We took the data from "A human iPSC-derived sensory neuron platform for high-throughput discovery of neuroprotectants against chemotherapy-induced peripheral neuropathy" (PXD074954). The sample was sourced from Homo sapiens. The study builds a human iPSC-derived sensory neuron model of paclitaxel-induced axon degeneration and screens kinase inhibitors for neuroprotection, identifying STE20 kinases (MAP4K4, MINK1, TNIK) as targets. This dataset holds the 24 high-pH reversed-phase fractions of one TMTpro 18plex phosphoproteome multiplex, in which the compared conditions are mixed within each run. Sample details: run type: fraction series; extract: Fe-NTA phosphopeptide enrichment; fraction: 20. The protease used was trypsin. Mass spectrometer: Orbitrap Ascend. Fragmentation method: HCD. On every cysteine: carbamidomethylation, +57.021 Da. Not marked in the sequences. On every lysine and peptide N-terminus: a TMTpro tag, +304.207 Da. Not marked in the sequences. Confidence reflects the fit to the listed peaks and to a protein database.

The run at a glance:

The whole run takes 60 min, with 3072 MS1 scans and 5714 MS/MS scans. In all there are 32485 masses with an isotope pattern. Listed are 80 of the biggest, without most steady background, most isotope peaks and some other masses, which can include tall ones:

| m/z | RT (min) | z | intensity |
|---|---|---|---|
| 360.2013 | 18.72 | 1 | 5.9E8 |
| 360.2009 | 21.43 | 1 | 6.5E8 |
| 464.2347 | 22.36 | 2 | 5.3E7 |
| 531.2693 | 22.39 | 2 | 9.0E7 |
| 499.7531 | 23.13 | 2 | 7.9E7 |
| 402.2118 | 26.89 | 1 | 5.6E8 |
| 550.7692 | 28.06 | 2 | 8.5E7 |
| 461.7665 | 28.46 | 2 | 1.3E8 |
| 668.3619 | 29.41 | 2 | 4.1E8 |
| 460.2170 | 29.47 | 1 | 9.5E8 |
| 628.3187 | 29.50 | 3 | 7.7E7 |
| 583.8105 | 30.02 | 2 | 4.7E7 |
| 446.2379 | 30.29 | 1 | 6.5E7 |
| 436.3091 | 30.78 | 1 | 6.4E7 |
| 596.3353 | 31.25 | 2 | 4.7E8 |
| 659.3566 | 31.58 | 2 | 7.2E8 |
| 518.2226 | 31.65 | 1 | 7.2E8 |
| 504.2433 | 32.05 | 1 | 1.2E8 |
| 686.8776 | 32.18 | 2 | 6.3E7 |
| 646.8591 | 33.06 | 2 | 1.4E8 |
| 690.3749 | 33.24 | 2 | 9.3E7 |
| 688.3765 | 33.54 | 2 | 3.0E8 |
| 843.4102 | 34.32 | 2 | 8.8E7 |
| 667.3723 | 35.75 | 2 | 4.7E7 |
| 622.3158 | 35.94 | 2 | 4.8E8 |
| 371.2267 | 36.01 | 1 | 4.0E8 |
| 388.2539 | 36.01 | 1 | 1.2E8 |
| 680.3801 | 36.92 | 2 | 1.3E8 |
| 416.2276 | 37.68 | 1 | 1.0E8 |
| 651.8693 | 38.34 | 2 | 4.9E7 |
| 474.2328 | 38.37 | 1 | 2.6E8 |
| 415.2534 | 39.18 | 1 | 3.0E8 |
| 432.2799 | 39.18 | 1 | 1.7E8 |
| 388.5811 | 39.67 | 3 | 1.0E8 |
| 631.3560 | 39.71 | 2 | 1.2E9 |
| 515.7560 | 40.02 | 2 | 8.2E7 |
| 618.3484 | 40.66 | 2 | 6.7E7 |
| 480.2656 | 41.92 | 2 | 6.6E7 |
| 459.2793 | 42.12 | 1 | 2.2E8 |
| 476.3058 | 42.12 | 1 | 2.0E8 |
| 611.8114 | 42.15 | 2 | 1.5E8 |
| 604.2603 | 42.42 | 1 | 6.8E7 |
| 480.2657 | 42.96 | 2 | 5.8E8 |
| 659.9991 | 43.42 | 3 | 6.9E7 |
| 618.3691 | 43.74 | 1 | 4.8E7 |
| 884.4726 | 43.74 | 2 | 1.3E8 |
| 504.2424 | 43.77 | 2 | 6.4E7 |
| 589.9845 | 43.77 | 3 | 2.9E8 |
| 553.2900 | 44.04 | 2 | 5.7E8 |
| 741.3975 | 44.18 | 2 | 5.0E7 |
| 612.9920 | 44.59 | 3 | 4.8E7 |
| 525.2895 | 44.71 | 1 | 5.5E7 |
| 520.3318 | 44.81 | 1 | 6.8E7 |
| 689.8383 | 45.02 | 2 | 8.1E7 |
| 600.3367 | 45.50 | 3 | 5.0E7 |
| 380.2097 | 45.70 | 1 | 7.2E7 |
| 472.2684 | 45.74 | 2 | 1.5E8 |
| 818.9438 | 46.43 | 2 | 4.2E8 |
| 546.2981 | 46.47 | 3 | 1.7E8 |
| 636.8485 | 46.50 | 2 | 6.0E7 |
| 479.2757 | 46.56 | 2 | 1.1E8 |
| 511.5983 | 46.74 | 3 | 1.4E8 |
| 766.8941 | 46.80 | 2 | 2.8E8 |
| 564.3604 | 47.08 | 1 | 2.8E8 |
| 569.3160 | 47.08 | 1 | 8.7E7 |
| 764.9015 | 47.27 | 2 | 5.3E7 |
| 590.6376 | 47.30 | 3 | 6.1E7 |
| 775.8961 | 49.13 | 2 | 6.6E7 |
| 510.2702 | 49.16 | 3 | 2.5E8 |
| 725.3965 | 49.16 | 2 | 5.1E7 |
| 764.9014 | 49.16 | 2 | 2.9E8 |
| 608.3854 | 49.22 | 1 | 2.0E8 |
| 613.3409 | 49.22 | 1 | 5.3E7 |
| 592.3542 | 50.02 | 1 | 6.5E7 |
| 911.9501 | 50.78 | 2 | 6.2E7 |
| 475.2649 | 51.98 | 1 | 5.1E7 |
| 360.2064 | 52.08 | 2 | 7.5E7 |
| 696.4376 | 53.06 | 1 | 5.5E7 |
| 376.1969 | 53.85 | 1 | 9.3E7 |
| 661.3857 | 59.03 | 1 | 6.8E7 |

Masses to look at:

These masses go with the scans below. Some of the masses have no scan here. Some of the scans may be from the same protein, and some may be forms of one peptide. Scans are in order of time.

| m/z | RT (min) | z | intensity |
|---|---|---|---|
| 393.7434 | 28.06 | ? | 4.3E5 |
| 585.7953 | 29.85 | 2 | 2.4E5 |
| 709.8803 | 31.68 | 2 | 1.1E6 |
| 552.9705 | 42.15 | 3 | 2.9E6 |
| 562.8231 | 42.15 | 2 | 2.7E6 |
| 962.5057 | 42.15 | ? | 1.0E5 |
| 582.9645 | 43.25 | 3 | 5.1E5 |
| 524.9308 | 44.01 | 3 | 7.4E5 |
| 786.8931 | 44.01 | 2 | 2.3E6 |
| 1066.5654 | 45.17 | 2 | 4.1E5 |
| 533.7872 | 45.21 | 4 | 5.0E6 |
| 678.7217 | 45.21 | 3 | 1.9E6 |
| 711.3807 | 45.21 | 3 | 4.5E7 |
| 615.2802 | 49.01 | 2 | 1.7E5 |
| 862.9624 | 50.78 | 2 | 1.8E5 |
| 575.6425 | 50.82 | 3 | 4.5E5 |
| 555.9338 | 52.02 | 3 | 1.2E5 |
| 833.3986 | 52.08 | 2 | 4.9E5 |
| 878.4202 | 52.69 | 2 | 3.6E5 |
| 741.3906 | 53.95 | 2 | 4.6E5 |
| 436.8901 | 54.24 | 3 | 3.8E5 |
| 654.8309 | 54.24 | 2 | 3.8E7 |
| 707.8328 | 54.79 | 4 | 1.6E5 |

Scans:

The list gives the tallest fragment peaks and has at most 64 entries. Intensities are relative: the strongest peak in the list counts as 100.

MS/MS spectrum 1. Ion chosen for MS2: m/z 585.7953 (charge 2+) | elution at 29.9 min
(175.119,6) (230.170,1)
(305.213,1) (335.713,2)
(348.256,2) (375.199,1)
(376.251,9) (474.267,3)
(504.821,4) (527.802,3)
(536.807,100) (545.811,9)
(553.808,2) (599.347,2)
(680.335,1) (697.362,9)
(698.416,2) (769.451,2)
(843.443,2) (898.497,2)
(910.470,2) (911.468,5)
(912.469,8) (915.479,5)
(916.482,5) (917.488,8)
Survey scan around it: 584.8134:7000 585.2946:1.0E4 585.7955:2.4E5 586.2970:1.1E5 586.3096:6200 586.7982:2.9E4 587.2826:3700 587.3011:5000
Call: APGS[Phospho]VAER - 99%
Fragment ions:
(175.119,6)[y1+] (230.170,1)[?]
(305.213,1)[intact tag] (335.713,2)[?]
(348.256,2)[a1+] (375.199,1)[y3+]
(376.251,9)[b1+] (474.267,3)[y4+]
(504.821,4)[?] (527.802,3)[?]
(536.807,100)[p-H3PO4++] (545.811,9)[?]
(553.808,2)[?] (599.347,2)[b4-H3PO4+]
(680.335,1)[?] (697.362,9)[y7-H3PO4+]
(698.416,2)[b5-H3PO4+] (769.451,2)[b6-H3PO4+]
(843.443,2)[?] (898.497,2)[b7-H3PO4+]
(910.470,2)[?] (911.468,5)[?]
(912.469,8)[?] (915.479,5)[?]
(916.482,5)[?] (917.488,8)[?]

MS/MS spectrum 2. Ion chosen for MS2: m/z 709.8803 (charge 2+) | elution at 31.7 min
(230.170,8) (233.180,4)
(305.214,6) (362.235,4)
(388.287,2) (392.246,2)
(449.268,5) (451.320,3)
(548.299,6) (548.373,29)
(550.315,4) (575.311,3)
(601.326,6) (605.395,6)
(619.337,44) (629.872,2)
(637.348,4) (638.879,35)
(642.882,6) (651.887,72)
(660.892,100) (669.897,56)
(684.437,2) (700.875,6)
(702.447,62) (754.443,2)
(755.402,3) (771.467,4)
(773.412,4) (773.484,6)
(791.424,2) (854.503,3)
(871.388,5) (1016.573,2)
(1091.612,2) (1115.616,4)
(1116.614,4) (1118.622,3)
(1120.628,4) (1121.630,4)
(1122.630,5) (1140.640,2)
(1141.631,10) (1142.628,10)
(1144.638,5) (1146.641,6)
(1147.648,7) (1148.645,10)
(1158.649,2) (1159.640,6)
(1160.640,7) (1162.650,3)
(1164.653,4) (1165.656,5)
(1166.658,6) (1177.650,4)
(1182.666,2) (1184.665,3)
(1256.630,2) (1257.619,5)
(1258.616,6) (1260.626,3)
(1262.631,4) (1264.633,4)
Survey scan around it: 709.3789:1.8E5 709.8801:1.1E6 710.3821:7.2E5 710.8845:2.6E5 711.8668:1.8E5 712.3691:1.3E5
Call: GSTS[Phospho]PGPK - 99%
Fragment ions:
(230.170,8)[?] (233.180,4)[?]
(305.214,6)[intact tag] (362.235,4)[b1+]
(388.287,2)[?] (392.246,2)[?]
(449.268,5)[b2+] (451.320,3)[y1+]
(548.299,6)[?] (548.373,29)[y2+]
(550.315,4)[b3+] (575.311,3)[?]
(601.326,6)[?] (605.395,6)[y3+]
(619.337,44)[b4-H3PO4+] (629.872,2)[?]
(637.348,4)[?] (638.879,35)[?]
(642.882,6)[?] (651.887,72)[?]
(660.892,100)[p-H3PO4++] (669.897,56)[?]
(684.437,2)[y4-H2O+] (700.875,6)[p-H2O++]
(702.447,62)[y4+] (754.443,2)[?]
(755.402,3)[?] (771.467,4)[y5-H3PO4+]
(773.412,4)[b6-H3PO4+] (773.484,6)[?]
(791.424,2)[?] (854.503,3)[?]
(871.388,5)[b6+] (1016.573,2)[?]
(1091.612,2)[?] (1115.616,4)[?]
(1116.614,4)[?] (1118.622,3)[?]
(1120.628,4)[?] (1121.630,4)[?]
(1122.630,5)[?] (1140.640,2)[?]
(1141.631,10)[?] (1142.628,10)[?]
(1144.638,5)[?] (1146.641,6)[?]
(1147.648,7)[?] (1148.645,10)[?]
(1158.649,2)[?] (1159.640,6)[?]
(1160.640,7)[?] (1162.650,3)[?]
(1164.653,4)[?] (1165.656,5)[?]
(1166.658,6)[?] (1177.650,4)[?]
(1182.666,2)[?] (1184.665,3)[?]
(1256.630,2)[?] (1257.619,5)[?]
(1258.616,6)[?] (1260.626,3)[?]
(1262.631,4)[?] (1264.633,4)[?]

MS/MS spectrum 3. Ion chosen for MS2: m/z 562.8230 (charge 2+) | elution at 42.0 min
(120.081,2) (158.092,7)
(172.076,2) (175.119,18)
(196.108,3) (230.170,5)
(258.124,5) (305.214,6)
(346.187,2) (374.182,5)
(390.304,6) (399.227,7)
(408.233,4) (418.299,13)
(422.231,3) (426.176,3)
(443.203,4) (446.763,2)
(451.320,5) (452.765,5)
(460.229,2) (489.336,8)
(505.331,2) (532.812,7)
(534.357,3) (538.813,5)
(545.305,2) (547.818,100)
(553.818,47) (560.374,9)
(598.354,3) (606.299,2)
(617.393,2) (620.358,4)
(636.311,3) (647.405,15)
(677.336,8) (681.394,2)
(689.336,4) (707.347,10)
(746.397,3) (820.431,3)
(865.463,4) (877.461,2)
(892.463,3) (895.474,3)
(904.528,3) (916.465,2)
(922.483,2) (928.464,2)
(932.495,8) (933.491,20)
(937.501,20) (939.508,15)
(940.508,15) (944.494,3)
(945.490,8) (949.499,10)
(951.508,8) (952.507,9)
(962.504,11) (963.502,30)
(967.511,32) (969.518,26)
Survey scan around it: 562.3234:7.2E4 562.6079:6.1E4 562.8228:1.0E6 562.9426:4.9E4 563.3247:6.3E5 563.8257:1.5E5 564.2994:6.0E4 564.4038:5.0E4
Call: IAASSS[Dehydrated]FR - 65% or IAASS[Dehydrated]SFR - 15% or LAADFQR - 5%
Fragment ions, assuming the first:
(120.081,2)[imm F] (158.092,7)[y1-NH3+]
(172.076,2)[?] (175.119,18)[y1+]
(196.108,3)[?] (230.170,5)[?]
(258.124,5)[?] (305.214,6)[intact tag]
(346.187,2)[?] (374.182,5)[y3-NH3+]
(390.304,6)[a1+] (399.227,7)[?]
(408.233,4)[?] (418.299,13)[b1+]
(422.231,3)[?] (426.176,3)[?]
(443.203,4)[?] (446.763,2)[?]
(451.320,5)[?] (452.765,5)[?]
(460.229,2)[y4-H2O+] (489.336,8)[b2+]
(505.331,2)[?] (532.812,7)[?]
(534.357,3)[?] (538.813,5)[?]
(545.305,2)[?] (547.818,100)[?]
(553.818,47)[p-H2O++] (560.374,9)[b3+]
(598.354,3)[?] (606.299,2)[?]
(617.393,2)[?] (620.358,4)[?]
(636.311,3)[y6+] (647.405,15)[b4+]
(677.336,8)[?] (681.394,2)[?]
(689.336,4)[y7-H2O+] (707.347,10)[y7+]
(746.397,3)[?] (820.431,3)[?]
(865.463,4)[?] (877.461,2)[?]
(892.463,3)[?] (895.474,3)[?]
(904.528,3)[?] (916.465,2)[?]
(922.483,2)[?] (928.464,2)[?]
(932.495,8)[?] (933.491,20)[?]
(937.501,20)[?] (939.508,15)[?]
(940.508,15)[?] (944.494,3)[?]
(945.490,8)[?] (949.499,10)[?]
(951.508,8)[?] (952.507,9)[?]
(962.504,11)[?] (963.502,30)[?]
(967.511,32)[?] (969.518,26)[?]

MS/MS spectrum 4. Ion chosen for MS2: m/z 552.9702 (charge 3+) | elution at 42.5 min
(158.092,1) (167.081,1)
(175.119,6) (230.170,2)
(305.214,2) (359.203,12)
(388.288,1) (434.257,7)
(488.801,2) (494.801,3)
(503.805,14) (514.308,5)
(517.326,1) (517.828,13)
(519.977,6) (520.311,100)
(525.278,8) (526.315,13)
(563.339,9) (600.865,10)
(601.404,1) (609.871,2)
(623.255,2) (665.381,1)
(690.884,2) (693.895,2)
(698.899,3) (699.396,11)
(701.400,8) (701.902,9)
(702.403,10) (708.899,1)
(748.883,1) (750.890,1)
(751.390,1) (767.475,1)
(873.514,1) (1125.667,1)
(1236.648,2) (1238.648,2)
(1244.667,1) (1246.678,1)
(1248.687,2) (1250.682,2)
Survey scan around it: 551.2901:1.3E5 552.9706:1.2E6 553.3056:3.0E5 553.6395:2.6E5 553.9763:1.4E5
Call: EPAKPS[Phospho]PSR - 65%
Fragment ions:
(158.092,1)[y1-NH3+] (167.081,1)[?]
(175.119,6)[y1+] (230.170,2)[?]
(305.214,2)[intact tag] (359.203,12)[y3+]
(388.288,1)[?] (434.257,7)[b1+]
(488.801,2)[?] (494.801,3)[?]
(503.805,14)[?] (514.308,5)[?]
(517.326,1)[?] (517.828,13)[b4++]
(519.977,6)[?] (520.311,100)[p-H3PO4+++]
(525.278,8)[y5-H3PO4+] (526.315,13)[?]
(563.339,9)[y8-H3PO4++] (600.865,10)[b6-H3PO4++]
(601.404,1)[internal-PAK] (609.871,2)[?]
(623.255,2)[y5+] (665.381,1)[?]
(690.884,2)[?] (693.895,2)[?]
(698.899,3)[?] (699.396,11)[?]
(701.400,8)[?] (701.902,9)[?]
(702.403,10)[?] (708.899,1)[?]
(748.883,1)[?] (750.890,1)[?]
(751.390,1)[?] (767.475,1)[?]
(873.514,1)[?] (1125.667,1)[y8-H3PO4+]
(1236.648,2)[?] (1238.648,2)[?]
(1244.667,1)[?] (1246.678,1)[?]
(1248.687,2)[?] (1250.682,2)[?]

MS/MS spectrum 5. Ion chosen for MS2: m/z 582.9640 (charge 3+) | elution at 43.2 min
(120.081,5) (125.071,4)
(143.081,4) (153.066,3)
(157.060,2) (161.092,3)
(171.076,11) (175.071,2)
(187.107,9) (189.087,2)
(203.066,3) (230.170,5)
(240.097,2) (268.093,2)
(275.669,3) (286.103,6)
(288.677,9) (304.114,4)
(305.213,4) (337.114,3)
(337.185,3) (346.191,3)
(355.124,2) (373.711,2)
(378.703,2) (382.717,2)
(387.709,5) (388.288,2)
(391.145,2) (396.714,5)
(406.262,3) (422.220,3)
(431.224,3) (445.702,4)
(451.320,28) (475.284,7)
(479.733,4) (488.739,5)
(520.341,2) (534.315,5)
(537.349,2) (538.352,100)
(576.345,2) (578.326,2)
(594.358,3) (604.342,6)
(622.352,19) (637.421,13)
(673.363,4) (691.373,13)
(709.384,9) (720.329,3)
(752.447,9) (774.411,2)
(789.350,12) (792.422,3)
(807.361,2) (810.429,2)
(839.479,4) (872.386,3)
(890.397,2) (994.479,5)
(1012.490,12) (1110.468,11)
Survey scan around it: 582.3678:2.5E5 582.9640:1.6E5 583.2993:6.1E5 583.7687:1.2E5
Call: TS[Phospho]FSTSDVSK - 98%
Fragment ions:
(120.081,5)[imm F] (125.071,4)[?]
(143.081,4)[?] (153.066,3)[?]
(157.060,2)[?] (161.092,3)[internal-ST-CO]
(171.076,11)[internal-ST-H2O] (175.071,2)[internal-SD-CO]
(187.107,9)[internal-VS] (189.087,2)[internal-ST]
(203.066,3)[internal-SD] (230.170,5)[?]
(240.097,2)[?] (268.093,2)[?]
(275.669,3)[?] (286.103,6)[internal-TSD-H2O]
(288.677,9)[?] (304.114,4)[internal-TSD]
(305.213,4)[intact tag] (337.114,3)[?]
(337.185,3)[?] (346.191,3)[?]
(355.124,2)[?] (373.711,2)[?]
(378.703,2)[?] (382.717,2)[?]
(387.709,5)[?] (388.288,2)[?]
(391.145,2)[internal-STSD] (396.714,5)[?]
(406.262,3)[b1+] (422.220,3)[?]
(431.224,3)[?] (445.702,4)[?]
(451.320,28)[y1+] (475.284,7)[b2-H3PO4+]
(479.733,4)[?] (488.739,5)[?]
(520.341,2)[y2-H2O+] (534.315,5)[?]
(537.349,2)[?] (538.352,100)[y2+]
(576.345,2)[?] (578.326,2)[?]
(594.358,3)[?] (604.342,6)[?]
(622.352,19)[b3-H3PO4+] (637.421,13)[y3+]
(673.363,4)[?] (691.373,13)[?]
(709.384,9)[b4-H3PO4+] (720.329,3)[b3+]
(752.447,9)[y4+] (774.411,2)[?]
(789.350,12)[b4-H2O+] (792.422,3)[?]
(807.361,2)[b4+] (810.429,2)[b5-H3PO4+]
(839.479,4)[y5+] (872.386,3)[?]
(890.397,2)[b5-H2O+] (994.479,5)[?]
(1012.490,12)[b7-H3PO4+] (1110.468,11)[b7+]

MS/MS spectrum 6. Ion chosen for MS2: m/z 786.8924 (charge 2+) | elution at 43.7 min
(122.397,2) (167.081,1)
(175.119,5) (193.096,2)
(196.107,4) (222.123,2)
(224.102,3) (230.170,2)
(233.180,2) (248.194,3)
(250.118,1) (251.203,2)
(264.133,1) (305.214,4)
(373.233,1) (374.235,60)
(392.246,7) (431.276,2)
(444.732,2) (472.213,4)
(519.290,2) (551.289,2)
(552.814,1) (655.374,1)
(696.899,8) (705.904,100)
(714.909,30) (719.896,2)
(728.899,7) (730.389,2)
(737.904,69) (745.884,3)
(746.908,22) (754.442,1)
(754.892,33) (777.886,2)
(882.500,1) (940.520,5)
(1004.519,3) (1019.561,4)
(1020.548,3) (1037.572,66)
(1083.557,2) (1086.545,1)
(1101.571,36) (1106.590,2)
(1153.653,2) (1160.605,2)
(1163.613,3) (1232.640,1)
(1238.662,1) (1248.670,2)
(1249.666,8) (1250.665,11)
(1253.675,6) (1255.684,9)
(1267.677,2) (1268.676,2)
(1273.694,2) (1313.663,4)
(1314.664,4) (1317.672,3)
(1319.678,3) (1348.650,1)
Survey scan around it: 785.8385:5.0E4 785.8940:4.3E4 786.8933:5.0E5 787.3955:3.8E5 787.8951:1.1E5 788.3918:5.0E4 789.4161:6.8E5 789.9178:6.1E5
Call: S[Phospho]PPSVQSLAM[Oxidation]R - 99%
Fragment ions:
(122.397,2)[?] (167.081,1)[?]
(175.119,5)[y1+] (193.096,2)[?]
(196.107,4)[?] (222.123,2)[?]
(224.102,3)[?] (230.170,2)[?]
(233.180,2)[?] (248.194,3)[?]
(250.118,1)[?] (251.203,2)[?]
(264.133,1)[?] (305.214,4)[intact tag]
(373.233,1)[?] (374.235,60)[?]
(392.246,7)[?] (431.276,2)[?]
(444.732,2)[?] (472.213,4)[b1+]
(519.290,2)[y10-CH4SO++] (551.289,2)[y10++]
(552.814,1)[?] (655.374,1)[b4-H3PO4+]
(696.899,8)[?] (705.904,100)[?]
(714.909,30)[?] (719.896,2)[?]
(728.899,7)[?] (730.389,2)[?]
(737.904,69)[p-H3PO4++] (745.884,3)[?]
(746.908,22)[?] (754.442,1)[b5-H3PO4+]
(754.892,33)[p-CH4SO++] (777.886,2)[p-H2O++]
(882.500,1)[b6-H3PO4+] (940.520,5)[y9-CH4SO+]
(1004.519,3)[y9+] (1019.561,4)[?]
(1020.548,3)[?] (1037.572,66)[y10-CH4SO+]
(1083.557,2)[y10-H2O+] (1086.545,1)[?]
(1101.571,36)[y10+] (1106.590,2)[?]
(1153.653,2)[b9-H3PO4+] (1160.605,2)[?]
(1163.613,3)[?] (1232.640,1)[?]
(1238.662,1)[?] (1248.670,2)[?]
(1249.666,8)[?] (1250.665,11)[?]
(1253.675,6)[?] (1255.684,9)[?]
(1267.677,2)[?] (1268.676,2)[?]
(1273.694,2)[?] (1313.663,4)[?]
(1314.664,4)[?] (1317.672,3)[?]
(1319.678,3)[?] (1348.650,1)[?]

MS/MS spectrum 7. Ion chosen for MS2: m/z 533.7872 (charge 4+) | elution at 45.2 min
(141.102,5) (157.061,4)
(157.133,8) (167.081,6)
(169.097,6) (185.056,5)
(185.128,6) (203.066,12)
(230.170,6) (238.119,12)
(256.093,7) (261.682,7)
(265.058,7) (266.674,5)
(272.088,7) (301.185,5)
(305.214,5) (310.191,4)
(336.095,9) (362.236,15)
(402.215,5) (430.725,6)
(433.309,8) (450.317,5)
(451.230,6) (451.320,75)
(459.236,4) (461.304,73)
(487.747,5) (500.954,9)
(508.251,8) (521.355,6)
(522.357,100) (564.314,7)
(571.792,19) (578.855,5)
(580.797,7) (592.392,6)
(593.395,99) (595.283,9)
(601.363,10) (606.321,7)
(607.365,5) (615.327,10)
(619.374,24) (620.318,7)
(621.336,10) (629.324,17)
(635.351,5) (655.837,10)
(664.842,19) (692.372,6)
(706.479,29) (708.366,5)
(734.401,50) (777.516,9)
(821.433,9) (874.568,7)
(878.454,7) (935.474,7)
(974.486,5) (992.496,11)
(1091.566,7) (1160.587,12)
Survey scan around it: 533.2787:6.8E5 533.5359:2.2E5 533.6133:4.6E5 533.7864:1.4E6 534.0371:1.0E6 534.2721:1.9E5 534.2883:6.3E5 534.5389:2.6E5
Call: GVASDSGGGVS[Phospho]PALAAK - 98%
Fragment ions:
(141.102,5)[internal-PA-CO] (157.061,4)[?]
(157.133,8)[internal-AL-CO] (167.081,6)[?]
(169.097,6)[internal-PA] (185.056,5)[internal-SD-H2O]
(185.128,6)[internal-AL] (203.066,12)[internal-SD]
(230.170,6)[?] (238.119,12)[?]
(256.093,7)[?] (261.682,7)[y2++]
(265.058,7)[internal-S[Phospho]P] (266.674,5)[?]
(272.088,7)[?] (301.185,5)[?]
(305.214,5)[intact tag] (310.191,4)[?]
(336.095,9)[internal-S[Phospho]PA] (362.236,15)[b1+]
(402.215,5)[?] (430.725,6)[?]
(433.309,8)[a2+] (450.317,5)[?]
(451.230,6)[?] (451.320,75)[y1+]
(459.236,4)[?] (461.304,73)[b2+]
(487.747,5)[?] (500.954,9)[?]
(508.251,8)[?] (521.355,6)[?]
(522.357,100)[y2+] (564.314,7)[?]
(571.792,19)[?] (578.855,5)[y10-H3PO4++]
(580.797,7)[?] (592.392,6)[?]
(593.395,99)[y3+] (595.283,9)[?]
(601.363,10)[b4-H2O+] (606.321,7)[?]
(607.365,5)[y11-H3PO4++] (615.327,10)[?]
(619.374,24)[b4+] (620.318,7)[?]
(621.336,10)[?] (629.324,17)[?]
(635.351,5)[?] (655.837,10)[?]
(664.842,19)[?] (692.372,6)[?]
(706.479,29)[y4+] (708.366,5)[?]
(734.401,50)[b5+] (777.516,9)[y5+]
(821.433,9)[b6+] (874.568,7)[y6+]
(878.454,7)[b7+] (935.474,7)[b8+]
(974.486,5)[b9-H2O+] (992.496,11)[b9+]
(1091.566,7)[b10+] (1160.587,12)[b11-H3PO4+]

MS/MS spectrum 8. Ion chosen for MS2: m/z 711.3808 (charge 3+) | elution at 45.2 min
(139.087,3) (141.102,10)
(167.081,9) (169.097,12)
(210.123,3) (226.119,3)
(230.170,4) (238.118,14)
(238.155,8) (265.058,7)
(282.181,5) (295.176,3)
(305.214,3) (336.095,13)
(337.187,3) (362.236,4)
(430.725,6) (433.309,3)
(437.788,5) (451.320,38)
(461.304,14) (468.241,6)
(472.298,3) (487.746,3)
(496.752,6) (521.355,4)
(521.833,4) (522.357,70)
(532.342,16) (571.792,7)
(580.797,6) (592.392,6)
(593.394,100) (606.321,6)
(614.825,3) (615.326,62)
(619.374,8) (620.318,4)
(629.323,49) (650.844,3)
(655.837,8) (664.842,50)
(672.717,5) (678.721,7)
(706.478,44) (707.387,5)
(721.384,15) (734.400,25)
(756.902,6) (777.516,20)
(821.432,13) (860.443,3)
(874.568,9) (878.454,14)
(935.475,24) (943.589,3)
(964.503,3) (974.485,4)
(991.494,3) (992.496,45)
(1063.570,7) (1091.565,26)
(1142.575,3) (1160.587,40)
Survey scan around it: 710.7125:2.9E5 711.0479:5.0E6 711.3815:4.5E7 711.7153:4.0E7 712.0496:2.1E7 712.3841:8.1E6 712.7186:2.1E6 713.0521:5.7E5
Same neutral mass as scan 7, in a different charge state and at about the same time. Recurring here: scan 7's b9+, b10+, y1+, y2+, y3+, y4+, y5+ and y6+.
Call: GVASDSGGGVS[Phospho]PALAAK - 99%
Fragment ions:
(139.087,3)[?] (141.102,10)[internal-PA-CO]
(167.081,9)[?] (169.097,12)[internal-PA]
(210.123,3)[?] (226.119,3)[?]
(230.170,4)[?] (238.118,14)[?]
(238.155,8)[?] (265.058,7)[internal-S[Phospho]P]
(282.181,5)[internal-PAL] (295.176,3)[?]
(305.214,3)[intact tag] (336.095,13)[internal-S[Phospho]PA]
(337.187,3)[?] (362.236,4)[b1+]
(430.725,6)[?] (433.309,3)[a2+]
(437.788,5)[y6++] (451.320,38)[y1+]
(461.304,14)[b2+] (468.241,6)[?]
(472.298,3)[y7-H3PO4++] (487.746,3)[?]
(496.752,6)[?] (521.355,4)[?]
(521.833,4)[y8-H3PO4++] (522.357,70)[y2+]
(532.342,16)[b3+] (571.792,7)[?]
(580.797,6)[?] (592.392,6)[?]
(593.394,100)[y3+] (606.321,6)[?]
(614.825,3)[?] (615.326,62)[?]
(619.374,8)[b4+] (620.318,4)[?]
(629.323,49)[?] (650.844,3)[?]
(655.837,8)[?] (664.842,50)[?]
(672.717,5)[?] (678.721,7)[p-H3PO4+++]
(706.478,44)[y4+] (707.387,5)[?]
(721.384,15)[?] (734.400,25)[b5+]
(756.902,6)[?] (777.516,20)[y5+]
(821.432,13)[b6+] (860.443,3)[b7-H2O+]
(874.568,9)[y6+] (878.454,14)[b7+]
(935.475,24)[b8+] (943.589,3)[y7-H3PO4+]
(964.503,3)[a9+] (974.485,4)[b9-H2O+]
(991.494,3)[?] (992.496,45)[b9+]
(1063.570,7)[a10+] (1091.565,26)[b10+]
(1142.575,3)[?] (1160.587,40)[b11-H3PO4+]

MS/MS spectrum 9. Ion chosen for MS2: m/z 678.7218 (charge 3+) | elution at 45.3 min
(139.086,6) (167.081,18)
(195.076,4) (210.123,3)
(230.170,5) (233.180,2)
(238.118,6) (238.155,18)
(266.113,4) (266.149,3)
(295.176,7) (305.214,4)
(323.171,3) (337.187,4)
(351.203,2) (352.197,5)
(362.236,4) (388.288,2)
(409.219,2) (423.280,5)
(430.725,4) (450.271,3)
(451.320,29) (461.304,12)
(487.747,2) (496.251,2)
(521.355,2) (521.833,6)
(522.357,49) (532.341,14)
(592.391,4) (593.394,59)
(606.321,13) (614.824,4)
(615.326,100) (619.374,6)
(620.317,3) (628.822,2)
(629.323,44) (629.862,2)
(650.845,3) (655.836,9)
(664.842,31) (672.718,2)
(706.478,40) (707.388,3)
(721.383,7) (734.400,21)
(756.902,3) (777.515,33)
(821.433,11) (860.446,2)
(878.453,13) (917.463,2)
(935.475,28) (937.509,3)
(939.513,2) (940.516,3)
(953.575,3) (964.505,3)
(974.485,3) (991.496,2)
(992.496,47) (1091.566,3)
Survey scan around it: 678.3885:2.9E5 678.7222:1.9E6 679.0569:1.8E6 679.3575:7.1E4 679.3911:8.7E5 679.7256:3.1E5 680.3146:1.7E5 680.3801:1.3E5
Against scan 7, this peptide measures about 97.98 Da lighter. Shared peaks include scan 7's b8+, b9+, b10+, y1+, y2+, y3+, y4+ and y5+.
Call: GVASDSGGGVS[Dehydrated]PALAAK - 85%
Fragment ions:
(139.086,6)[internal-S[Dehydrated]P-CO] (167.081,18)[internal-S[Dehydrated]P]
(195.076,4)[?] (210.123,3)[?]
(230.170,5)[?] (233.180,2)[?]
(238.118,6)[internal-S[Dehydrated]PA] (238.155,18)[?]
(266.113,4)[?] (266.149,3)[internal-VS[Dehydrated]P]
(295.176,7)[?] (305.214,4)[intact tag]
(323.171,3)[internal-GVS[Dehydrated]P] (337.187,4)[internal-VS[Dehydrated]PA]
(351.203,2)[internal-S[Dehydrated]PAL] (352.197,5)[?]
(362.236,4)[b1+] (388.288,2)[?]
(409.219,2)[?] (423.280,5)[?]
(430.725,4)[?] (450.271,3)[?]
(451.320,29)[y1+] (461.304,12)[b2+]
(487.747,2)[?] (496.251,2)[?]
(521.355,2)[?] (521.833,6)[y8++]
(522.357,49)[y2+] (532.341,14)[b3+]
(592.391,4)[?] (593.394,59)[y3+]
(606.321,13)[?] (614.824,4)[?]
(615.326,100)[?] (619.374,6)[b4+]
(620.317,3)[?] (628.822,2)[?]
(629.323,44)[?] (629.862,2)[?]
(650.845,3)[?] (655.836,9)[?]
(664.842,31)[?] (672.718,2)[p-H2O+++]
(706.478,40)[y4+] (707.388,3)[?]
(721.383,7)[?] (734.400,21)[b5+]
(756.902,3)[?] (777.515,33)[y5+]
(821.433,11)[b6+] (860.446,2)[b7-H2O+]
(878.453,13)[b7+] (917.463,2)[b8-H2O+]
(935.475,28)[b8+] (937.509,3)[?]
(939.513,2)[?] (940.516,3)[?]
(953.575,3)[?] (964.505,3)[a9+]
(974.485,3)[b9-H2O+] (991.496,2)[?]
(992.496,47)[b9+] (1091.566,3)[b10+]

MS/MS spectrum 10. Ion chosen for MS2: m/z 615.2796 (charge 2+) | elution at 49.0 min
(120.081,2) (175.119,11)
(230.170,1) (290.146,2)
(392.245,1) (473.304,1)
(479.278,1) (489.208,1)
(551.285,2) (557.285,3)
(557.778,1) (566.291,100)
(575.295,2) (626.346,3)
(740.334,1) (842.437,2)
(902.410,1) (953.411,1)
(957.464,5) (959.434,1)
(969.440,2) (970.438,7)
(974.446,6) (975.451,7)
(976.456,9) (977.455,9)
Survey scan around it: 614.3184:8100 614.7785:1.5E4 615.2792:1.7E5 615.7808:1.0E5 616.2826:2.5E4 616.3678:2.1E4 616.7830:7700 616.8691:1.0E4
Call: SSFFS[Phospho]DR - 98%
Fragment ions:
(120.081,2)[imm F] (175.119,11)[y1+]
(230.170,1)[?] (290.146,2)[y2+]
(392.245,1)[b1+] (473.304,1)[?]
(479.278,1)[b2+] (489.208,1)[?]
(551.285,2)[?] (557.285,3)[?]
(557.778,1)[?] (566.291,100)[p-H3PO4++]
(575.295,2)[?] (626.346,3)[b3+]
(740.334,1)[y6-H3PO4+] (842.437,2)[b5-H3PO4+]
(902.410,1)[?] (953.411,1)[?]
(957.464,5)[b6-H3PO4+] (959.434,1)[?]
(969.440,2)[?] (970.438,7)[?]
(974.446,6)[?] (975.451,7)[?]
(976.456,9)[?] (977.455,9)[?]

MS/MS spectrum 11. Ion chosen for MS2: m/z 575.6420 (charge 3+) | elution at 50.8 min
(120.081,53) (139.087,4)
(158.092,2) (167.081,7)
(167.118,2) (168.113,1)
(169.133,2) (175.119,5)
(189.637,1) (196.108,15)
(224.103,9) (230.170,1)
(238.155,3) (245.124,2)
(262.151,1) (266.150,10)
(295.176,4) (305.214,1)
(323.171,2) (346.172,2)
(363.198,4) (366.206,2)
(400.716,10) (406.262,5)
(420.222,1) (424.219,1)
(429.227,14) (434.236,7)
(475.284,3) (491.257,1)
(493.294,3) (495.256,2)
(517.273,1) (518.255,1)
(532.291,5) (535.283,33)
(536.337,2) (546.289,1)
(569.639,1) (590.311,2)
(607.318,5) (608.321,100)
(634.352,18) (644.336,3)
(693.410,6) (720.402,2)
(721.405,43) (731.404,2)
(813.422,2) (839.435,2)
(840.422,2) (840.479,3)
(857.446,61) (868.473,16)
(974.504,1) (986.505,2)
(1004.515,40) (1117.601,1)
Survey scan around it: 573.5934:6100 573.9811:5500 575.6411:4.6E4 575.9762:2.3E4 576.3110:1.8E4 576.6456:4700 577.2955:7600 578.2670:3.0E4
Call: TSDIFGS[Dehydrated]PVTATSR - 90%
Fragment ions:
(120.081,53)[imm F] (139.087,4)[internal-S[Dehydrated]P-CO]
(158.092,2)[y1-NH3+] (167.081,7)[internal-S[Dehydrated]P]
(167.118,2)[?] (168.113,1)[?]
(169.133,2)[?] (175.119,5)[y1+]
(189.637,1)[?] (196.108,15)[?]
(224.103,9)[internal-GS[Dehydrated]P] (230.170,1)[?]
(238.155,3)[?] (245.124,2)[y2-NH3+]
(262.151,1)[y2+] (266.150,10)[internal-S[Dehydrated]PV]
(295.176,4)[?] (305.214,1)[intact tag]
(323.171,2)[internal-GS[Dehydrated]PV] (346.172,2)[y3-NH3+]
(363.198,4)[y3+] (366.206,2)[y7++]
(400.716,10)[y8++] (406.262,5)[b1+]
(420.222,1)[y9-H2O++] (424.219,1)[?]
(429.227,14)[y9++] (434.236,7)[y4+]
(475.284,3)[b2-H2O+] (491.257,1)[?]
(493.294,3)[b2+] (495.256,2)[?]
(517.273,1)[y5-H2O+] (518.255,1)[y5-NH3+]
(532.291,5)[?] (535.283,33)[y5+]
(536.337,2)[?] (546.289,1)[?]
(569.639,1)[p-H2O+++] (590.311,2)[b3-H2O+]
(607.318,5)[?] (608.321,100)[b3+]
(634.352,18)[y6+] (644.336,3)[?]
(693.410,6)[a4+] (720.402,2)[?]
(721.405,43)[b4+] (731.404,2)[y7+]
(813.422,2)[?] (839.435,2)[y9-H2O+]
(840.422,2)[y9-NH3+] (840.479,3)[a5+]
(857.446,61)[y9+] (868.473,16)[b5+]
(974.504,1)[?] (986.505,2)[y10-H2O+]
(1004.515,40)[y10+] (1117.601,1)[y11+]

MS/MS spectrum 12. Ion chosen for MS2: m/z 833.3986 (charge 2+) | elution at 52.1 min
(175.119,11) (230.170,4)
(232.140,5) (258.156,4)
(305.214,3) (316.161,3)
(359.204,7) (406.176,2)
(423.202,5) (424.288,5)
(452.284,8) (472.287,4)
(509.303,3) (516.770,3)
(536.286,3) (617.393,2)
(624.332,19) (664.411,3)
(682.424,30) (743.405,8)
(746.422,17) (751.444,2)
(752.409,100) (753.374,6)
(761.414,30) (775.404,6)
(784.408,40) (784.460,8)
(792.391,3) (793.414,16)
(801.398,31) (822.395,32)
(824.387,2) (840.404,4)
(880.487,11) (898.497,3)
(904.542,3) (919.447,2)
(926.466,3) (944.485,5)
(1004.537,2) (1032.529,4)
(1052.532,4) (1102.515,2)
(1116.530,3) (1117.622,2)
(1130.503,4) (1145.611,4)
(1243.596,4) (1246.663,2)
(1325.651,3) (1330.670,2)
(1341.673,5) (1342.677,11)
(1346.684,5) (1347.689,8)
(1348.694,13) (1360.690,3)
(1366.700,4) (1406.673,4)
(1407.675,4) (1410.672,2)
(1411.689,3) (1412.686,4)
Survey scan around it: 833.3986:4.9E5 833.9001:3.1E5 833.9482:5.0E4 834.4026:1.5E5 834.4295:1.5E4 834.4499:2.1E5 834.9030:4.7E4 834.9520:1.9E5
Call: FGDES[Phospho]PLLTM[Oxidation]R - 99%
Fragment ions:
(175.119,11)[y1+] (230.170,4)[?]
(232.140,5)[?] (258.156,4)[y2-CH4SO+]
(305.214,3)[intact tag] (316.161,3)[?]
(359.204,7)[y3-CH4SO+] (406.176,2)[y3-NH3+]
(423.202,5)[y3+] (424.288,5)[a1+]
(452.284,8)[b1+] (472.287,4)[y4-CH4SO+]
(509.303,3)[b2+] (516.770,3)[?]
(536.286,3)[y4+] (617.393,2)[?]
(624.332,19)[b3+] (664.411,3)[?]
(682.424,30)[y6-CH4SO+] (743.405,8)[?]
(746.422,17)[y6+] (751.444,2)[?]
(752.409,100)[?] (753.374,6)[b4+]
(761.414,30)[?] (775.404,6)[?]
(784.408,40)[p-H3PO4++] (784.460,8)[?]
(792.391,3)[?] (793.414,16)[?]
(801.398,31)[p-CH4SO++] (822.395,32)[b5-H3PO4+]
(824.387,2)[p-H2O++] (840.404,4)[?]
(880.487,11)[?] (898.497,3)[?]
(904.542,3)[?] (919.447,2)[b6-H3PO4+]
(926.466,3)[?] (944.485,5)[y8-H3PO4+]
(1004.537,2)[?] (1032.529,4)[b7-H3PO4+]
(1052.532,4)[?] (1102.515,2)[a7+]
(1116.530,3)[y10-H3PO4+] (1117.622,2)[?]
(1130.503,4)[b7+] (1145.611,4)[b8-H3PO4+]
(1243.596,4)[b8+] (1246.663,2)[b9-H3PO4+]
(1325.651,3)[?] (1330.670,2)[?]
(1341.673,5)[?] (1342.677,11)[?]
(1346.684,5)[?] (1347.689,8)[?]
(1348.694,13)[?] (1360.690,3)[?]
(1366.700,4)[?] (1406.673,4)[?]
(1407.675,4)[?] (1410.672,2)[?]
(1411.689,3)[?] (1412.686,4)[?]

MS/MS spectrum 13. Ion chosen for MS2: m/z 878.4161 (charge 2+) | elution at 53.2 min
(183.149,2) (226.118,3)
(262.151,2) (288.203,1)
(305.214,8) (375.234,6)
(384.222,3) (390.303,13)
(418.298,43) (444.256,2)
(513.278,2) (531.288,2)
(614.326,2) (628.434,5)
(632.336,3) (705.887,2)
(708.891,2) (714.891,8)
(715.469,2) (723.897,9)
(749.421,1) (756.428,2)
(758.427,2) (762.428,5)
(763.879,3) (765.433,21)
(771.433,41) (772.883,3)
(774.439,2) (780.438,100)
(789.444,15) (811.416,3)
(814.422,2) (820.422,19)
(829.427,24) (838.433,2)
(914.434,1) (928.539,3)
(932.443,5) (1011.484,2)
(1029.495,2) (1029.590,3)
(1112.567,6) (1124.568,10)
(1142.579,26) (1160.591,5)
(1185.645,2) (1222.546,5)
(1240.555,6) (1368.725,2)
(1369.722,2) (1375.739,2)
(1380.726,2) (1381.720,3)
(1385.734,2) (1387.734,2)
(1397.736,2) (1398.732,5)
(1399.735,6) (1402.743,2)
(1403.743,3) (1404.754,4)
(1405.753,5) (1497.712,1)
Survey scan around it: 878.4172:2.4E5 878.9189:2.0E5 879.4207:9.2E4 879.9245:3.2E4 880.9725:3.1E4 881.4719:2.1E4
Call: LPISS[Phospho]GSTSS[Phospho]SRI - 45% or LPISSGS[Phospho]TSS[Phospho]SRI - 30% or LPISS[Phospho]GSTS[Phospho]SSRI - 10% or LPISSGS[Phospho]TS[Phospho]SSRI - 5%
Fragment ions, assuming the first:
(183.149,2)[?] (226.118,3)[?]
(262.151,2)[?] (288.203,1)[y2+]
(305.214,8)[intact tag] (375.234,6)[y3+]
(384.222,3)[?] (390.303,13)[a1+]
(418.298,43)[b1+] (444.256,2)[y4-H3PO4+]
(513.278,2)[?] (531.288,2)[y5-H3PO4+]
(614.326,2)[?] (628.434,5)[b3+]
(632.336,3)[y6-H3PO4+] (705.887,2)[?]
(708.891,2)[?] (714.891,8)[?]
(715.469,2)[b4+] (723.897,9)[?]
(749.421,1)[?] (756.428,2)[?]
(758.427,2)[?] (762.428,5)[?]
(763.879,3)[b12-H3PO4++] (765.433,21)[?]
(771.433,41)[?] (772.883,3)[?]
(774.439,2)[?] (780.438,100)[?]
(789.444,15)[?] (811.416,3)[?]
(814.422,2)[?] (820.422,19)[?]
(829.427,24)[p-H3PO4++] (838.433,2)[?]
(914.434,1)[?] (928.539,3)[b7-H3PO4+]
(932.443,5)[?] (1011.484,2)[?]
(1029.495,2)[?] (1029.590,3)[b8-H3PO4+]
(1112.567,6)[?] (1124.568,10)[?]
(1142.579,26)[?] (1160.591,5)[?]
(1185.645,2)[?] (1222.546,5)[?]
(1240.555,6)[y12-H3PO4+] (1368.725,2)[?]
(1369.722,2)[?] (1375.739,2)[?]
(1380.726,2)[?] (1381.720,3)[?]
(1385.734,2)[?] (1387.734,2)[?]
(1397.736,2)[?] (1398.732,5)[?]
(1399.735,6)[?] (1402.743,2)[?]
(1403.743,3)[?] (1404.754,4)[?]
(1405.753,5)[?] (1497.712,1)[?]

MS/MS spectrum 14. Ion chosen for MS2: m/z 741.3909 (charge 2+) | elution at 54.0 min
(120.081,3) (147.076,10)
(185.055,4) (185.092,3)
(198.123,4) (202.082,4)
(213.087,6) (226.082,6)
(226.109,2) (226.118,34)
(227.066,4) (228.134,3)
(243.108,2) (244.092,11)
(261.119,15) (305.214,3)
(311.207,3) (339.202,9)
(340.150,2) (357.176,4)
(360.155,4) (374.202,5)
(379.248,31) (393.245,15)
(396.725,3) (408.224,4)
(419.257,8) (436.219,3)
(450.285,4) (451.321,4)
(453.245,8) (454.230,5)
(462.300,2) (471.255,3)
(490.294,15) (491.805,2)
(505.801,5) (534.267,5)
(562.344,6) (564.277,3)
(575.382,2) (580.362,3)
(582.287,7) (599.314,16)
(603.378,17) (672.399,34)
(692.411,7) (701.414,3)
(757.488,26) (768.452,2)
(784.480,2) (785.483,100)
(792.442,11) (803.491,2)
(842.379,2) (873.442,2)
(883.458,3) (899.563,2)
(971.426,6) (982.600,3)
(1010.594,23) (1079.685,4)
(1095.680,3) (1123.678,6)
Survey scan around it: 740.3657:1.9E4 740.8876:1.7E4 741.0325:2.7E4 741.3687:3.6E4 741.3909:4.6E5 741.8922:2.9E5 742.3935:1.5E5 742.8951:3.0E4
Call: NAIS[Phospho]LPQLNQ - 99%
Fragment ions:
(120.081,3)[?] (147.076,10)[y1+]
(185.055,4)[?] (185.092,3)[?]
(198.123,4)[internal-PQ-CO] (202.082,4)[?]
(213.087,6)[?] (226.082,6)[?]
(226.109,2)[?] (226.118,34)[internal-PQ]
(227.066,4)[?] (228.134,3)[internal-LN]
(243.108,2)[y2-H2O+] (244.092,11)[y2-NH3+]
(261.119,15)[y2+] (305.214,3)[intact tag]
(311.207,3)[?] (339.202,9)[internal-LPQ]
(340.150,2)[?] (357.176,4)[y3-NH3+]
(360.155,4)[?] (374.202,5)[y3+]
(379.248,31)[?] (393.245,15)[?]
(396.725,3)[?] (408.224,4)[?]
(419.257,8)[b1+] (436.219,3)[?]
(450.285,4)[?] (451.321,4)[?]
(453.245,8)[internal-PQLN] (454.230,5)[?]
(462.300,2)[a2+] (471.255,3)[?]
(490.294,15)[b2+] (491.805,2)[?]
(505.801,5)[?] (534.267,5)[?]
(562.344,6)[?] (564.277,3)[?]
(575.382,2)[a3+] (580.362,3)[?]
(582.287,7)[y5-NH3+] (599.314,16)[y5+]
(603.378,17)[b3+] (672.399,34)[b4-H3PO4+]
(692.411,7)[?] (701.414,3)[?]
(757.488,26)[?] (768.452,2)[?]
(784.480,2)[?] (785.483,100)[b5-H3PO4+]
(792.442,11)[?] (803.491,2)[?]
(842.379,2)[?] (873.442,2)[?]
(883.458,3)[b5+] (899.563,2)[?]
(971.426,6)[?] (982.600,3)[?]
(1010.594,23)[b7-H3PO4+] (1079.685,4)[?]
(1095.680,3)[?] (1123.678,6)[b8-H3PO4+]

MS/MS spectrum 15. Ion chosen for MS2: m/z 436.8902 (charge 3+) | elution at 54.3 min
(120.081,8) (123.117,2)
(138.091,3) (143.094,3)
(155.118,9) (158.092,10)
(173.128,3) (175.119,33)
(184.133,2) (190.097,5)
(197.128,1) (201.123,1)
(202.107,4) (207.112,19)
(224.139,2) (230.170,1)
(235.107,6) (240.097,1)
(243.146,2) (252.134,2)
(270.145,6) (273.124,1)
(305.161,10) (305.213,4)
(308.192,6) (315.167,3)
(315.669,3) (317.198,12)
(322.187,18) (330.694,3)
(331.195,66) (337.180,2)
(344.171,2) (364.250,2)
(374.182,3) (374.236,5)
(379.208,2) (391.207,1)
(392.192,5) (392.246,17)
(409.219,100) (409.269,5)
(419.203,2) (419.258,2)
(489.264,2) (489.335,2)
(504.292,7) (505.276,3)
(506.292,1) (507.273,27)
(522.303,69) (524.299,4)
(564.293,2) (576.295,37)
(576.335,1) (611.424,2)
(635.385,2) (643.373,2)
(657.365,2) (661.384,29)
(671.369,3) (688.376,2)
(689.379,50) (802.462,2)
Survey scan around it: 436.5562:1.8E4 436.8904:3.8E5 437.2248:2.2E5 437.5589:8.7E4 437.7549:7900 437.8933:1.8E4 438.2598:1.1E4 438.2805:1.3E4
Call: SDS[Phospho]LLSFR - 99%
Fragment ions:
(120.081,8)[imm F] (123.117,2)[?]
(138.091,3)[?] (143.094,3)[?]
(155.118,9)[?] (158.092,10)[y1-NH3+]
(173.128,3)[internal-LS-CO] (175.119,33)[y1+]
(184.133,2)[?] (190.097,5)[?]
(197.128,1)[?] (201.123,1)[internal-LS]
(202.107,4)[?] (207.112,19)[internal-SF-CO]
(224.139,2)[?] (230.170,1)[?]
(235.107,6)[internal-SF] (240.097,1)[?]
(243.146,2)[?] (252.134,2)[?]
(270.145,6)[?] (273.124,1)[?]
(305.161,10)[y2-NH3+] (305.213,4)[intact tag]
(308.192,6)[?] (315.167,3)[?]
(315.669,3)[?] (317.198,12)[?]
(322.187,18)[y2+] (330.694,3)[?]
(331.195,66)[?] (337.180,2)[?]
(344.171,2)[?] (364.250,2)[a1+]
(374.182,3)[?] (374.236,5)[?]
(379.208,2)[?] (391.207,1)[y3-H2O+]
(392.192,5)[y3-NH3+] (392.246,17)[b1+]
(409.219,100)[y3+] (409.269,5)[?]
(419.203,2)[?] (419.258,2)[?]
(489.264,2)[b2-H2O+] (489.335,2)[?]
(504.292,7)[y4-H2O+] (505.276,3)[y4-NH3+]
(506.292,1)[?] (507.273,27)[b2+]
(522.303,69)[y4+] (524.299,4)[?]
(564.293,2)[?] (576.295,37)[b3-H3PO4+]
(576.335,1)[?] (611.424,2)[?]
(635.385,2)[y5+] (643.373,2)[?]
(657.365,2)[?] (661.384,29)[?]
(671.369,3)[?] (688.376,2)[?]
(689.379,50)[b4-H3PO4+] (802.462,2)[b5-H3PO4+]

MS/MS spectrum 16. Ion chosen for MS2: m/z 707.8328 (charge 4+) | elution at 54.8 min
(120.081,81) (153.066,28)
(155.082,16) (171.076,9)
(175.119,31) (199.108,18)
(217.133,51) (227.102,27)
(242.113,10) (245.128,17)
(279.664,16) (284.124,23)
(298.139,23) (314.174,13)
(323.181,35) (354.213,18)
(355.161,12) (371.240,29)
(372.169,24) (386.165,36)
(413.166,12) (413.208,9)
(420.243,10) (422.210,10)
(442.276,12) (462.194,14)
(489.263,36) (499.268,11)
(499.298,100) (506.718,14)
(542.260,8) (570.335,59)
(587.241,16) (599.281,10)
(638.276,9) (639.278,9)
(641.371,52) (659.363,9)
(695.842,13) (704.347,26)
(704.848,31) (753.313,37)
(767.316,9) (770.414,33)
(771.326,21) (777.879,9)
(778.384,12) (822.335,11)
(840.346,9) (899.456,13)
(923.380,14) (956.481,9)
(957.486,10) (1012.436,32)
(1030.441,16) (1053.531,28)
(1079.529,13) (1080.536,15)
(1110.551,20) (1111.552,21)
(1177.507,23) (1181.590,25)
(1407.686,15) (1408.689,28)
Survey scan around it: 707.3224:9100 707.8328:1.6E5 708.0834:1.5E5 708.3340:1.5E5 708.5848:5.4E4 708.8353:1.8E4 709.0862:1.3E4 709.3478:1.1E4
Call: DS[Phospho]PSSTAFPFPEAGPGEEAAGAPVR - 99%
Fragment ions:
(120.081,81)[imm F] (153.066,28)[?]
(155.082,16)[internal-GP] (171.076,9)[?]
(175.119,31)[y1+] (199.108,18)[internal-PE-CO]
(217.133,51)[internal-FP-CO] (227.102,27)[internal-PE]
(242.113,10)[?] (245.128,17)[internal-FP]
(279.664,16)[?] (284.124,23)[internal-PGE]
(298.139,23)[internal-PEA] (314.174,13)[?]
(323.181,35)[?] (354.213,18)[y3-NH3+]
(355.161,12)[internal-PEAG] (371.240,29)[y3+]
(372.169,24)[?] (386.165,36)[?]
(413.166,12)[internal-PGEE] (413.208,9)[?]
(420.243,10)[b1+] (422.210,10)[?]
(442.276,12)[y4+] (462.194,14)[?]
(489.263,36)[b2-H3PO4+] (499.268,11)[?]
(499.298,100)[y5+] (506.718,14)[?]
(542.260,8)[internal-PFPEA] (570.335,59)[y6+]
(587.241,16)[b2+] (599.281,10)[internal-PFPEAG]
(638.276,9)[?] (639.278,9)[?]
(641.371,52)[y7+] (659.363,9)[?]
(695.842,13)[?] (704.347,26)[y15++]
(704.848,31)[y15++ isotope] (753.313,37)[b4-H2O+]
(767.316,9)[?] (770.414,33)[y8+]
(771.326,21)[b4+] (777.879,9)[y16++]
(778.384,12)[y16++ isotope] (822.335,11)[?]
(840.346,9)[b5-H2O+] (899.456,13)[y9+]
(923.380,14)[?] (956.481,9)[y10+]
(957.486,10)[y10+ isotope] (1012.436,32)[b7-H2O+]
(1030.441,16)[b7+] (1053.531,28)[y11+]
(1079.529,13)[b8-H3PO4+] (1080.536,15)[b8-H3PO4+ isotope]
(1110.551,20)[y12+] (1111.552,21)[y12+ isotope]
(1177.507,23)[b8+] (1181.590,25)[y13+]
(1407.686,15)[y15+] (1408.689,28)[?]

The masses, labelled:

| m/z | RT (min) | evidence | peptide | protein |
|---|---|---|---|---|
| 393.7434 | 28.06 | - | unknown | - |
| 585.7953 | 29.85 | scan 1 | APGS[Phospho]VAER | SPEG |
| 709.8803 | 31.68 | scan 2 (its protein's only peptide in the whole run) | GSTS[Phospho]PGPK | CACNA1H (rests on one peptide) |
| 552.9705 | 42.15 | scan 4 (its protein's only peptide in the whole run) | EPAKPS[Phospho]PSR (uncertain) | RALBP1, if the peptide is right (rests on one peptide) |
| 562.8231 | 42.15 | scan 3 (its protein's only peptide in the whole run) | IAASSS[Dehydrated]FR (uncertain) | SH3GL1, if the peptide is right (rests on one peptide) |
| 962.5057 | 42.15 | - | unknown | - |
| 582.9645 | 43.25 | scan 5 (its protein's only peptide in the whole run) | TS[Phospho]FSTSDVSK | MYO9B (rests on one peptide) |
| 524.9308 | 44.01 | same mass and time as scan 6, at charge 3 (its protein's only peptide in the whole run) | S[Phospho]PPSVQSLAM[Oxidation]R | EHMT2 (rests on one peptide) |
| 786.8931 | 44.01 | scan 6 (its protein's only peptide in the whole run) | S[Phospho]PPSVQSLAM[Oxidation]R | EHMT2 (rests on one peptide) |
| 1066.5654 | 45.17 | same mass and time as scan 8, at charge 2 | GVASDSGGGVS[Phospho]PALAAK | FMN2 |
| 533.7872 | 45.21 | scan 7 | GVASDSGGGVS[Phospho]PALAAK | FMN2 |
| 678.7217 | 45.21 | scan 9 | GVASDSGGGVS[Dehydrated]PALAAK | FMN2 |
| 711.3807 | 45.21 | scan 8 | GVASDSGGGVS[Phospho]PALAAK | FMN2 |
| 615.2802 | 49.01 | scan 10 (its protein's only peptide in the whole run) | SSFFS[Phospho]DR | DDX3X (rests on one peptide) |
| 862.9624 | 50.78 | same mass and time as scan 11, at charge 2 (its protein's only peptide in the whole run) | TSDIFGS[Dehydrated]PVTATSR | JPT2 (rests on one peptide) |
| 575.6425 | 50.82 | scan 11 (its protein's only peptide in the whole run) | TSDIFGS[Dehydrated]PVTATSR | JPT2 (rests on one peptide) |
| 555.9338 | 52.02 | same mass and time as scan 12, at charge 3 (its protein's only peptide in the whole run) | FGDES[Phospho]PLLTM[Oxidation]R | BTBD7 (rests on one peptide) |
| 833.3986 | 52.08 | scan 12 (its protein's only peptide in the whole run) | FGDES[Phospho]PLLTM[Oxidation]R | BTBD7 (rests on one peptide) |
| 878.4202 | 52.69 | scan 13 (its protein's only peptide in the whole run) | LPISS[Phospho]GSTSS[Phospho]SRI (site uncertain) | ADGRG1 (rests on one peptide) |
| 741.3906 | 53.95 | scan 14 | NAIS[Phospho]LPQLNQ | CDC42EP1 |
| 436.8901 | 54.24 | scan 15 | SDS[Phospho]LLSFR | CDC42EP1 |
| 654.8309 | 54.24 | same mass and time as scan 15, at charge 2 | SDS[Phospho]LLSFR | CDC42EP1 |
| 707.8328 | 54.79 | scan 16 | DS[Phospho]PSSTAFPFPEAGPGEEAAGAPVR | FMN2 |

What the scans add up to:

- Scans 7, 8, 9 and 16: 2 peptides of Formin-2 (FMN2, Q9NZ56). These scans cover residues 316-340 and 506-522 of its 1722 residues.
- Scans 14 and 15: 2 peptides of Cdc42 effector protein 1 (CDC42EP1, Q00587). These scans cover residues 118-127 and 190-197 of its 391 residues.